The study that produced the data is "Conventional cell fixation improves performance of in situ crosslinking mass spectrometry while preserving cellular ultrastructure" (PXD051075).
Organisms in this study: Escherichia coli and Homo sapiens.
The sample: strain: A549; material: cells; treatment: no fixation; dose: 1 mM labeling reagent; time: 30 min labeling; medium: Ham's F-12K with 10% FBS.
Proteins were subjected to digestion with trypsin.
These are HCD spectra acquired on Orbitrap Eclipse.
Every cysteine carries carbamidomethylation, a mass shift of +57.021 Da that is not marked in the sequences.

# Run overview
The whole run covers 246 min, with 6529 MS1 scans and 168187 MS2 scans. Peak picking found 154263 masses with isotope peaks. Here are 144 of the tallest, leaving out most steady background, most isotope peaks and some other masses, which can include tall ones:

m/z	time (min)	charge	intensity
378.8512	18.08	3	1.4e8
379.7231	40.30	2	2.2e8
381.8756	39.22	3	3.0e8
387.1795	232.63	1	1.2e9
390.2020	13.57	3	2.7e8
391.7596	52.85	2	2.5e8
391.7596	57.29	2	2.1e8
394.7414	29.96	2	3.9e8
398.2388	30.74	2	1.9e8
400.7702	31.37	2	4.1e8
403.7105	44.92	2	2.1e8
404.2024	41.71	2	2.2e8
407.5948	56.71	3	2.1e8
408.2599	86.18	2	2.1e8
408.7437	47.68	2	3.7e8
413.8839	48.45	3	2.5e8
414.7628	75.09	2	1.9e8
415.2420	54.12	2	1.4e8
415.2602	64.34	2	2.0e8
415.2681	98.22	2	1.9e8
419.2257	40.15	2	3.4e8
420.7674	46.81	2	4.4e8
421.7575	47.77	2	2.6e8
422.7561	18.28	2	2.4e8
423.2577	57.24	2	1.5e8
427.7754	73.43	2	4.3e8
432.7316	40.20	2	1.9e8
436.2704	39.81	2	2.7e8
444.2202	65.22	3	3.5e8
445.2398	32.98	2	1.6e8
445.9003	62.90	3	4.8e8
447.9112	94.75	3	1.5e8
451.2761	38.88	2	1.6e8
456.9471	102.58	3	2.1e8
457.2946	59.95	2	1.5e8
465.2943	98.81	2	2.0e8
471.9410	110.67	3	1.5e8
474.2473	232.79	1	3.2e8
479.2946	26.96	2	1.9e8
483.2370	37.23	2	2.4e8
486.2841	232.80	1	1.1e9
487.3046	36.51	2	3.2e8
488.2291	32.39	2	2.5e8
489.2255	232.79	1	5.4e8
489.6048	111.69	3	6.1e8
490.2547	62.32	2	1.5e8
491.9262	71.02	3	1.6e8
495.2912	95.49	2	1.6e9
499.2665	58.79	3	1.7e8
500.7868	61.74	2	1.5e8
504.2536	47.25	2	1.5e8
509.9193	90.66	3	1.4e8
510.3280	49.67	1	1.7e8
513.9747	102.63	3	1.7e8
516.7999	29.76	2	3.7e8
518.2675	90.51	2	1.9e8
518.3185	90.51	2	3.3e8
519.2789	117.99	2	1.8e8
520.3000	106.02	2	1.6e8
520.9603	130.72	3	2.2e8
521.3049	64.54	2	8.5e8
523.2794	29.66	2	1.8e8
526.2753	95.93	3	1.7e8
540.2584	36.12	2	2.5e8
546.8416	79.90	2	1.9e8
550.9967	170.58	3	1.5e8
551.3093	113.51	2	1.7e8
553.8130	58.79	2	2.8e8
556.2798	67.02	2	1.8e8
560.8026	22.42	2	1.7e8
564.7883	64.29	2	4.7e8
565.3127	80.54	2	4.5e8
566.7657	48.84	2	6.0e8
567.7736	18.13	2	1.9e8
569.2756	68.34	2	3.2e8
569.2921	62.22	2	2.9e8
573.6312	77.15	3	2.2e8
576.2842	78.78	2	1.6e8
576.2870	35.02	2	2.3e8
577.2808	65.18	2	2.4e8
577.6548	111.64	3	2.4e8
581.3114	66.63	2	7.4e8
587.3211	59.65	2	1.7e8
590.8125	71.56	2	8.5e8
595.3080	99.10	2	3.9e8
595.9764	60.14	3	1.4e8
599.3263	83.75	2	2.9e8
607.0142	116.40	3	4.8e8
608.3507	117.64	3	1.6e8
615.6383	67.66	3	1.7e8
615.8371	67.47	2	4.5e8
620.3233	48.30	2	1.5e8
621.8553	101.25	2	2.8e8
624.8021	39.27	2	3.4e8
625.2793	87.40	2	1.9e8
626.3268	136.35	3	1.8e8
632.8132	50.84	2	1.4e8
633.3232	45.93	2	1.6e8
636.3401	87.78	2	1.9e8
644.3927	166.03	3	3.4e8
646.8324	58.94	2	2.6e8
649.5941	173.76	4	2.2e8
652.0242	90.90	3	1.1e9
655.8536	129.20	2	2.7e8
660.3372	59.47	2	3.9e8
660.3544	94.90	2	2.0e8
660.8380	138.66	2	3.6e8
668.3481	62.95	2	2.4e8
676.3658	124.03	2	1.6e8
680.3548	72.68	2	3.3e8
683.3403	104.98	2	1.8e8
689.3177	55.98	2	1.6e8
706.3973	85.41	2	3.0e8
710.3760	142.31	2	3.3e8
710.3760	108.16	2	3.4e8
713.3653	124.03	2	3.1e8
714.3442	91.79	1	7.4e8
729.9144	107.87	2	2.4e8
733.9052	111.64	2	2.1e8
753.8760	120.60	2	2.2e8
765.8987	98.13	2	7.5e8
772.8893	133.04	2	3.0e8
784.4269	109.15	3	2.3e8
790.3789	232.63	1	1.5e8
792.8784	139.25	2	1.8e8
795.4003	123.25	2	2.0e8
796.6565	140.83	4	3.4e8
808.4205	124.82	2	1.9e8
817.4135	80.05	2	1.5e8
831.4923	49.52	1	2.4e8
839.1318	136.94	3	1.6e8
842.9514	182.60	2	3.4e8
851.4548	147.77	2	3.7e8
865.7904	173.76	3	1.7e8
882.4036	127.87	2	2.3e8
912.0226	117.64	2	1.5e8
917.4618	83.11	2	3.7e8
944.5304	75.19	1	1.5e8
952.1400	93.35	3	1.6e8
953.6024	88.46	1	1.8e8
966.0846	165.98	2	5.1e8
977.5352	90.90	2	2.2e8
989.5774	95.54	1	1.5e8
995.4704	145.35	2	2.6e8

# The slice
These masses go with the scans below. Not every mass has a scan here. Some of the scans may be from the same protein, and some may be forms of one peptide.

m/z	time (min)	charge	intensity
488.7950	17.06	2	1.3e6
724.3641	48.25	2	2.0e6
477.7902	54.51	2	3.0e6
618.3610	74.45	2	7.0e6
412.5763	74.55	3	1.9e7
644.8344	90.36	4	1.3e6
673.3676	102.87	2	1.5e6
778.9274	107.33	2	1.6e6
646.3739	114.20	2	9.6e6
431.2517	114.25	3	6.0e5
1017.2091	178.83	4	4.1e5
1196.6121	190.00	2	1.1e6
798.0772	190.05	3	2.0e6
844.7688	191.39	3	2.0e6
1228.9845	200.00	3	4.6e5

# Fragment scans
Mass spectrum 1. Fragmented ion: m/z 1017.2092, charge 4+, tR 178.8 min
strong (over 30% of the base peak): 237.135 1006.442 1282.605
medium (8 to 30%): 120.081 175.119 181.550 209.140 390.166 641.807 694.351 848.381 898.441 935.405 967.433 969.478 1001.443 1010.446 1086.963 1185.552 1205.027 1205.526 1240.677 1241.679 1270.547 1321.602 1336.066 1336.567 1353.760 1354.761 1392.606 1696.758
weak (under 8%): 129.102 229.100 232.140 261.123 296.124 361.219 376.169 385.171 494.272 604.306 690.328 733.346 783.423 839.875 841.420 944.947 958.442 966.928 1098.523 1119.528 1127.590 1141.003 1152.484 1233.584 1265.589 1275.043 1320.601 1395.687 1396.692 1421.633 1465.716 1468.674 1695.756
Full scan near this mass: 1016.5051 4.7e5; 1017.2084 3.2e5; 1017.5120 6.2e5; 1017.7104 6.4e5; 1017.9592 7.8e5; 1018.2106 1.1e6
Assignments:
175.119 → y1
232.140 → y2
494.272 → y4
694.351 → y6
841.420 → y7
898.441 → y8
969.478 → y9
1098.523 → y10
1185.552 → y11
1282.605 → y12
641.807 → y12^2+
1395.687 → y13
237.135 → b2
958.442 → b9
966.928 → b17^2+
1010.446 → b18^2+
1205.027 → b21^2+
1270.547 → b22^2+
1336.066 → b23^2+
1392.606 → b24^2+
1265.589 → y12-17
1001.443 → b18-18^2+
209.140 → a2
261.123 → PY internal
376.169 → MML internal
385.171 → PSEA internal
390.166 → PYE internal
120.081 → immonium F
967.433 → b17^2+ iso1
1205.526 → b21^2+ iso1
1336.567 → b23^2+ iso1
1396.692 → y13 iso1
Sequence: HVPGASFFDIEECRDTASPYEMMLPSEAGFAEYVGR
P(correct): 90%
Looks chimeric with: VLELDNVKSEIIPMFSNLASDEQDSVR, 3+, precursor 1016.84. Ions: y3 361.219, y5 604.306, y6 733.346, b7 783.423, y8 935.405, y9 1006.442, y10 1119.528, b10 1127.590, b11 1240.677, y12 1320.601, b12 1353.760, y15 1695.756

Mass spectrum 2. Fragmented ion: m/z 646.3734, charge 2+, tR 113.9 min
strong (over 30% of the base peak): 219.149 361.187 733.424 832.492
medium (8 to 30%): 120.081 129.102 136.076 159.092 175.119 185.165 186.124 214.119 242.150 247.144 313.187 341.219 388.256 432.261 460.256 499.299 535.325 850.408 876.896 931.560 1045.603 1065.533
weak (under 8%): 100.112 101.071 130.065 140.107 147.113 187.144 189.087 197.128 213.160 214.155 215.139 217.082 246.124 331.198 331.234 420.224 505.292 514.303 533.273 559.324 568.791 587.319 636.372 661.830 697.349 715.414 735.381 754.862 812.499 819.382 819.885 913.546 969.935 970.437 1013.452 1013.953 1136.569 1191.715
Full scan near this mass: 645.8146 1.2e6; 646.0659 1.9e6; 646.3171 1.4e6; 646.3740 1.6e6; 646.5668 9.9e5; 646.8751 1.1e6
Assignments:
147.113 → y1
331.234 → y2
388.256 → y3
535.325 → y4
636.372 → y5
733.424 → y6
832.492 → y7
931.560 → y8
1045.603 → y9
247.144 → b2
361.187 → b3
460.256 → b4
559.324 → b5
129.102 → y1-18
715.414 → y6-18
913.546 → y8-18
514.303 → y9-18^2+
219.149 → a2
432.261 → a4
186.124 → VN-28 internal
197.128 → VP internal
214.119 → VN internal
214.155 → GK[+56.0262]-28 internal
242.150 → GK[+56.0262] internal
313.187 → VNV internal
587.319 → PTFGK[+56.0262] internal
120.081 → immonium F
Sequence: FVNVVPTFGK[+56.0262]K
P(correct): 90%

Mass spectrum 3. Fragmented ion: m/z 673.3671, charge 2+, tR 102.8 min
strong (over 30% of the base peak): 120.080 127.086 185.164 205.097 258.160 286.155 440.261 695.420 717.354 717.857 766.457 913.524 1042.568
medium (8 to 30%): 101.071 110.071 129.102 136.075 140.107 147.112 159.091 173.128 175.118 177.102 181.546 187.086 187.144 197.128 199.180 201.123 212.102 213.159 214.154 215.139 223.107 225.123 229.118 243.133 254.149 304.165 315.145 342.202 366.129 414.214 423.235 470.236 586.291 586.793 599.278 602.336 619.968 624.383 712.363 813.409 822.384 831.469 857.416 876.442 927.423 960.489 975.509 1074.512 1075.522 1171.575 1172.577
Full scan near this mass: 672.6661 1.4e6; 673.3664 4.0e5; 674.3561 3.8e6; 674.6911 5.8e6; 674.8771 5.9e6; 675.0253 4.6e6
Assignments:
175.118 → y1
440.261 → y4
624.383 → y5
695.420 → y6
766.457 → y7
913.524 → y8
1042.568 → y9
205.097 → b2
304.165 → b3
423.235 → y4-17
187.086 → b2-18
286.155 → b3-18
177.102 → a2
120.080 → immonium F
Sequence: GFVEFAAK[+56.0262]PPAR
P(correct): 90%

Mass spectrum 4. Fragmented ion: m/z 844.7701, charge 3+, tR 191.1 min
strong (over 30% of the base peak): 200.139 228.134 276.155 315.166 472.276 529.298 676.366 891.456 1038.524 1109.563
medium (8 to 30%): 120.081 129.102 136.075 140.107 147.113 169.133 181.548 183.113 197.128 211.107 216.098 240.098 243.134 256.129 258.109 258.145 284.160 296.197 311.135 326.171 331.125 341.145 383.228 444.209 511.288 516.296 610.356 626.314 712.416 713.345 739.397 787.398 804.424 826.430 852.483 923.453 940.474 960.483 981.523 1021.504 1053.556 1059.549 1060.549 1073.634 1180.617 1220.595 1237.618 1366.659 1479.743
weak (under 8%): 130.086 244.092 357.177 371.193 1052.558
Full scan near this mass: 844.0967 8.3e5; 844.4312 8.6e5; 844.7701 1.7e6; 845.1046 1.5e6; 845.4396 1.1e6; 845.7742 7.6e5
Assignments:
147.113 → y1
276.155 → y2
472.276 → y4
529.298 → y5
676.366 → y6
804.424 → y7
891.456 → y8
1038.524 → y9
1109.563 → y10
1237.618 → y11
1366.659 → y12
1479.743 → y13
228.134 → b2
315.166 → b3
511.288 → b5
610.356 → b6
940.474 → b9
1053.556 → b10
129.102 → y1-18
130.086 → y1-17
258.145 → y2-18
787.398 → y7-17
1021.504 → y9-17
1220.595 → y11-17
211.107 → b2-17
923.453 → b9-17
200.139 → a2
169.133 → PV-28 internal
197.128 → PV internal
216.098 → SQ internal
240.098 → EQ-18 internal
243.134 → EL internal
244.092 → NE internal
258.109 → EQ internal
284.160 → SPV internal
296.197 → PVV internal
326.171 → PVE internal
331.125 → SNE internal
357.177 → NEL internal
371.193 → LEQ internal
383.228 → SPVV internal
444.209 → SNEL internal
626.314 → PVVSNE internal
120.081 → immonium F
Sequence: NLSPVVSNELLEQAFSQFGPVEK
P(correct): 99%

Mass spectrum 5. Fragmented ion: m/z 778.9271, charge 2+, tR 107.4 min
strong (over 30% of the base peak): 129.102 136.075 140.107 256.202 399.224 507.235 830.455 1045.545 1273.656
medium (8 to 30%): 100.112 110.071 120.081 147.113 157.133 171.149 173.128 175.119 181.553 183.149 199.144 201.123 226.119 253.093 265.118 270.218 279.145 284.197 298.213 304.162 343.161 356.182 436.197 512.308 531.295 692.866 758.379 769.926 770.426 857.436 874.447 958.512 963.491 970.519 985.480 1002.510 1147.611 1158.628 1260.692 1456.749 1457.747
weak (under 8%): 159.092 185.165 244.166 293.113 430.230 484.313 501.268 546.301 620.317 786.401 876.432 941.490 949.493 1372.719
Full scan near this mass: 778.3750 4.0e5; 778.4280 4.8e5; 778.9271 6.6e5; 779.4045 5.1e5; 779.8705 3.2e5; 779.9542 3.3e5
Assignments:
175.119 → y1
436.197 → y3
507.235 → y4
620.317 → y5
830.455 → y7
958.512 → y8
1045.545 → y9
1158.628 → y10
1273.656 → y11
1372.719 → y12
284.197 → b2
399.224 → b3
512.308 → b4
941.490 → y8-17
157.133 → a1
256.202 → a2
484.313 → a4
769.926 → precursor-18^2+
173.128 → LS-28 internal
201.123 → LS internal
226.119 → QP internal
298.213 → LIA internal
770.426 → precursor-18^2+ iso1
Sequence: K[+56.0262]VDLSQPLIATCR
P(correct): 90%

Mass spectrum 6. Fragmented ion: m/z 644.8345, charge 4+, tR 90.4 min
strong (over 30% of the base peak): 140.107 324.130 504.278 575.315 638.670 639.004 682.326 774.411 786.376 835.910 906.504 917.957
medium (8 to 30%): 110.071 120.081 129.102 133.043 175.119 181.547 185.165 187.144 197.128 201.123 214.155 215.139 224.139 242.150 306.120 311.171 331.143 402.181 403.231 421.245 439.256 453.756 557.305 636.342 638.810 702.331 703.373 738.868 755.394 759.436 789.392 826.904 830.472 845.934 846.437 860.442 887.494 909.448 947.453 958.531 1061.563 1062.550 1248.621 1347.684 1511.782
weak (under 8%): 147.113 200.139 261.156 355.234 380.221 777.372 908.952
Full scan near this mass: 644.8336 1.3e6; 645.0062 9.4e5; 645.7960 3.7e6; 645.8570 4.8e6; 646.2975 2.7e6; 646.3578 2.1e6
Assignments:
175.119 → y1
403.231 → y3
504.278 → y4
575.315 → y5
759.436 → y6
380.221 → y6^2+
906.504 → y7
453.756 → y7^2+
324.130 → b3
702.331 → b13^2+
786.376 → b15^2+
835.910 → b16^2+
909.448 → b17^2+
557.305 → y5-18
306.120 → b3-18
777.372 → b15-18^2+
826.904 → b16-18^2+
110.071 → immonium H
120.081 → immonium F
Sequence: EGHPVTSEPSRPEPAVFK[+56.0262]ATLDR
P(correct): 40%

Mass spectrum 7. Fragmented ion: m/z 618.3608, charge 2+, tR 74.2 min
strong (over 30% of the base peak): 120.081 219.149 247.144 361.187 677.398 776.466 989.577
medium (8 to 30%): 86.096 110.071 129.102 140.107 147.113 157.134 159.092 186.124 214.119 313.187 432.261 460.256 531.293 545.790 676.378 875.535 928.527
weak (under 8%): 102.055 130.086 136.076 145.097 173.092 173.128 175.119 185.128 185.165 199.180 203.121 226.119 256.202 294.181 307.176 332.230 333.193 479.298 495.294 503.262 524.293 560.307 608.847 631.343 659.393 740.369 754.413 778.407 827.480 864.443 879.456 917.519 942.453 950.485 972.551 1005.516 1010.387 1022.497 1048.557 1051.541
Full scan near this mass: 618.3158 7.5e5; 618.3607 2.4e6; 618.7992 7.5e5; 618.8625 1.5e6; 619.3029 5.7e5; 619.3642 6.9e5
Relative to scan 2, this peptide measures about 56.03 Da lighter. Shared peaks include scan 2's b2, b3, b4 and y1. Moved by the same mass: scan 2's y3 to 332.230, y4 to 479.298, y6 to 677.398, y7 to 776.466, y8 to 875.535.
Assignments:
147.113 → y1
332.230 → y3
479.298 → y4
677.398 → y6
776.466 → y7
875.535 → y8
989.577 → y9
495.294 → y9^2+
247.144 → b2
361.187 → b3
460.256 → b4
129.102 → y1-18
130.086 → y1-17
659.393 → y6-18
972.551 → y9-17
219.149 → a2
333.193 → a3
432.261 → a4
186.124 → GK internal
214.119 → VN internal
313.187 → VNV internal
531.293 → PTFGK internal
120.081 → immonium F
Sequence: FVNVVPTFGKK
P(correct): 99%
Looks chimeric with: LATATFAGIENK, 2+, precursor 618.34. Ions: b2 185.128, y5 560.307, y6 631.343, y7 778.407, y8 879.456, y10 1051.541

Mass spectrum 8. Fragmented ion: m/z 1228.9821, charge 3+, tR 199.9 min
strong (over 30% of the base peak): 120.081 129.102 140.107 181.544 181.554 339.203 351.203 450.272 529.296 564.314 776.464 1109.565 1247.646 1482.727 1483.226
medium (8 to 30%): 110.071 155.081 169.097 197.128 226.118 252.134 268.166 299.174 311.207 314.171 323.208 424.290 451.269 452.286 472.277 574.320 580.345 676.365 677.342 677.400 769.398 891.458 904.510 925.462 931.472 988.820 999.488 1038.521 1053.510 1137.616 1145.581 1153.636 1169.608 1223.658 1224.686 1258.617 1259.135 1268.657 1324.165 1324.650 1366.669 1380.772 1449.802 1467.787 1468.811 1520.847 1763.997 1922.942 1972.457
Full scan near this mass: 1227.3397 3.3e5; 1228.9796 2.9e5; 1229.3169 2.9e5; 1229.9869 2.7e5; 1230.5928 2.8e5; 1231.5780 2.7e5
Assignments:
472.277 → y4
529.296 → y5
676.365 → y6
891.458 → y8
1038.521 → y9
1109.565 → y10
1366.669 → y12
1922.942 → y17
769.398 → b8
1153.636 → b11
1380.772 → b13
1467.787 → b14
129.102 → y1-18
1449.802 → b14-18
110.071 → immonium H
120.081 → immonium F
Sequence: FATHGAALTVK[+56.0262]NLSPVVSNELLEQAFSQFGPVEK
P(correct): 40%

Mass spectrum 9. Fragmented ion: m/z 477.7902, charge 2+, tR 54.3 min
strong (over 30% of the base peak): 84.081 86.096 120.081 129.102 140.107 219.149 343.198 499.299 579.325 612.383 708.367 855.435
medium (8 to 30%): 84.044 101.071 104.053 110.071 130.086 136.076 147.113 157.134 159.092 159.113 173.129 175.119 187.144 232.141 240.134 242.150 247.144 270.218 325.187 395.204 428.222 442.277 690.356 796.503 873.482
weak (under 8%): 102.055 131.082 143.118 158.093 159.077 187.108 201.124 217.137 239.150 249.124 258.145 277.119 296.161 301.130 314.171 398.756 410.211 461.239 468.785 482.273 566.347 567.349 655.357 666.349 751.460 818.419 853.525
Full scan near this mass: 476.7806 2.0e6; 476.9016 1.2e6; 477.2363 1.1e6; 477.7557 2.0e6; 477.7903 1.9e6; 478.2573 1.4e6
Assignments:
175.119 → y1
442.277 → y4
499.299 → y5
612.383 → y6
796.503 → y7
398.756 → y7^2+
853.525 → y8
159.077 → b2
343.198 → b3
158.093 → y1-17
482.273 → y5-17
325.187 → b3-18
131.082 → a2
468.785 → precursor-18^2+
86.096 → immonium L/I
Sequence: TGK[+56.0262]LGPGLR
P(correct): 90%

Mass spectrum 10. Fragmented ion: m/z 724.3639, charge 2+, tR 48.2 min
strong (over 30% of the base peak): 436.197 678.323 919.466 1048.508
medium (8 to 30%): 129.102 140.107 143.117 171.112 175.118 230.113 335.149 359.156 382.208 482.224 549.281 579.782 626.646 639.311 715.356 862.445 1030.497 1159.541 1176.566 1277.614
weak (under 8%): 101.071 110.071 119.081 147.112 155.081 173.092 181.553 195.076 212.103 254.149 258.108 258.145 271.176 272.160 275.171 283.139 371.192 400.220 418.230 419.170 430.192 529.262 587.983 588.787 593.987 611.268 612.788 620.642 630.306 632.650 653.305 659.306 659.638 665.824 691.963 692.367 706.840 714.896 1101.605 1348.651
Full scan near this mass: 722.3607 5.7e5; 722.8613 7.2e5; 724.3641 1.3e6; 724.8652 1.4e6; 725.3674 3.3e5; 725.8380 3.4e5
Assignments:
175.118 → y1
335.149 → y2
436.197 → y3
549.281 → y4
678.323 → y5
862.445 → y6
919.466 → y7
1048.508 → y8
1176.566 → y9
588.787 → y9^2+
1277.614 → y10
639.311 → y10^2+
1348.651 → y11
171.112 → b2
272.160 → b3
400.220 → b4
529.262 → b5
419.170 → y3-17
1030.497 → y8-18
1159.541 → y9-17
579.782 → y9-18^2+
630.306 → y10-18^2+
665.824 → y11-18^2+
254.149 → b3-18
382.208 → b4-18
143.117 → a2
715.356 → precursor-18^2+
155.081 → AT-18 internal
173.092 → AT internal
212.103 → TQ-18 internal
230.113 → TQ internal
258.108 → QE internal
359.156 → TQE internal
371.192 → EGK[+56.0262] internal
430.192 → ATQE internal
101.071 → immonium Q
Sequence: VATQEGK[+56.0262]EITCR
P(correct): 90%

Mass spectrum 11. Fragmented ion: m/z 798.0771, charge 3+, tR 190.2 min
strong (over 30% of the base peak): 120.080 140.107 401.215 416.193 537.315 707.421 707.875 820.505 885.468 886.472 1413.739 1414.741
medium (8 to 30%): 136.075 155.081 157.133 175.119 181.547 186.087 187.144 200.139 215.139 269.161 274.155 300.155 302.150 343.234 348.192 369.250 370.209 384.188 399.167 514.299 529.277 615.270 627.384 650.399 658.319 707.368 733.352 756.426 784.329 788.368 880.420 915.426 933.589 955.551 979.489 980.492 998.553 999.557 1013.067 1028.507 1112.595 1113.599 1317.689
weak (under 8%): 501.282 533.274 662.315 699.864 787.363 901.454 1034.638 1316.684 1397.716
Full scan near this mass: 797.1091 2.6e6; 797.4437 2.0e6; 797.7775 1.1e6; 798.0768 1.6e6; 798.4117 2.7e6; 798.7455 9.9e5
Assignments:
175.119 → y1
401.215 → y3
514.299 → y4
627.384 → y5
756.426 → y6
885.468 → y7
998.553 → y8
1112.595 → y9
1316.684 → y11
1413.739 → y12
707.368 → y12^2+
348.192 → b2
533.274 → b4
662.315 → b5
733.352 → b6
880.420 → b7
979.489 → b8
384.188 → y3-17
302.150 → PGF internal
370.209 → K[+56.0262]GQ internal
416.193 → PGFN internal
529.277 → PGFNI internal
658.319 → PGFNIE internal
120.080 → immonium F
136.075 → immonium Y
886.472 → y7 iso1
980.492 → b8 iso1
999.557 → y8 iso1
Sequence: YK[+56.0262]GQEAFVPGFNIEELLPER
P(correct): 90%

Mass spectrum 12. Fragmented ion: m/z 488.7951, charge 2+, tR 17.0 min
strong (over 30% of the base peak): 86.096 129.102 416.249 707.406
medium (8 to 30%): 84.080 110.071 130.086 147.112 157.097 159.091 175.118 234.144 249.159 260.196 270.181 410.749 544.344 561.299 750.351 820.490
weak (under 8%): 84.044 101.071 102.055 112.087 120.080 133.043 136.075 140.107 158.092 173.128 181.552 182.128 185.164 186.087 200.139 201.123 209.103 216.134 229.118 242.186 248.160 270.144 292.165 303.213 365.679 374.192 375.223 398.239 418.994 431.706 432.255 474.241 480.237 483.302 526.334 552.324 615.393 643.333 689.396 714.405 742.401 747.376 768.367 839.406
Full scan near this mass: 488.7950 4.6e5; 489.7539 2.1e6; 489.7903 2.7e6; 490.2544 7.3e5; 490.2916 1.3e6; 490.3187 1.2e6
Assignments:
147.112 → y1
248.160 → y2
416.249 → y4
544.344 → y5
707.406 → y6
820.490 → y7
410.749 → y7^2+
157.097 → b2
270.181 → b3
130.086 → y1-17
398.239 → y4-18
526.334 → y5-18
689.396 → y6-18
129.102 → a2
242.186 → a3
270.144 → PAT internal
292.165 → YK internal
84.080 → immonium K-17
86.096 → immonium L/I
136.075 → immonium Y
Sequence: GVIYKPATK
P(correct): 99%

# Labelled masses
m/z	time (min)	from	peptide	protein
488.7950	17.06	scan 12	GVIYKPATK	CA12
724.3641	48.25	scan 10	VATQEGK[+56.0262]EITCR	GGCT
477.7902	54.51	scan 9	TGK[+56.0262]LGPGLR	TST
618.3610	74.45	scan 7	FVNVVPTFGKK	FAU
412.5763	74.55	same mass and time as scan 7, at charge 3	FVNVVPTFGKK	FAU
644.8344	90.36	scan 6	EGHPVTSEPSRPEPAVFK[+56.0262]ATLDR (only a guess)	TST, if the peptide is right
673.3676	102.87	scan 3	GFVEFAAK[+56.0262]PPAR	PSPC1
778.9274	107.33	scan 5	K[+56.0262]VDLSQPLIATCR	TST
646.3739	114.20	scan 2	FVNVVPTFGK[+56.0262]K	FAU
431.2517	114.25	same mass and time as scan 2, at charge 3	FVNVVPTFGK[+56.0262]K	FAU
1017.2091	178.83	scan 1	HVPGASFFDIEECRDTASPYEMMLPSEAGFAEYVGR	TST
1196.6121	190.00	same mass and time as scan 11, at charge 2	YK[+56.0262]GQEAFVPGFNIEELLPER	CA12
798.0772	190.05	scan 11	YK[+56.0262]GQEAFVPGFNIEELLPER	CA12
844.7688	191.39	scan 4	NLSPVVSNELLEQAFSQFGPVEK	PSPC1
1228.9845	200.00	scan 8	FATHGAALTVK[+56.0262]NLSPVVSNELLEQAFSQFGPVEK (only a guess)	PSPC1, if the peptide is right

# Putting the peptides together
- Scans 1, 5 and 9: 3 peptides of Thiosulfate sulfurtransferase (TST, Q16762). These scans cover residues 22-30, 52-87 and 237-249 of its 297 residues. Scan 6 may belong here too.
- Scans 3 and 4: 2 peptides of Paraspeckle component 1 (PSPC1, Q8WXF1). These scans cover residues 162-184 and 199-210 of its 523 residues. Scan 8 may belong here too.
- Scans 11 and 12: 2 peptides of Carbonic anhydrase 12 (CA12, O43570). These scans cover residues 195-214 and 339-347 of its 354 residues.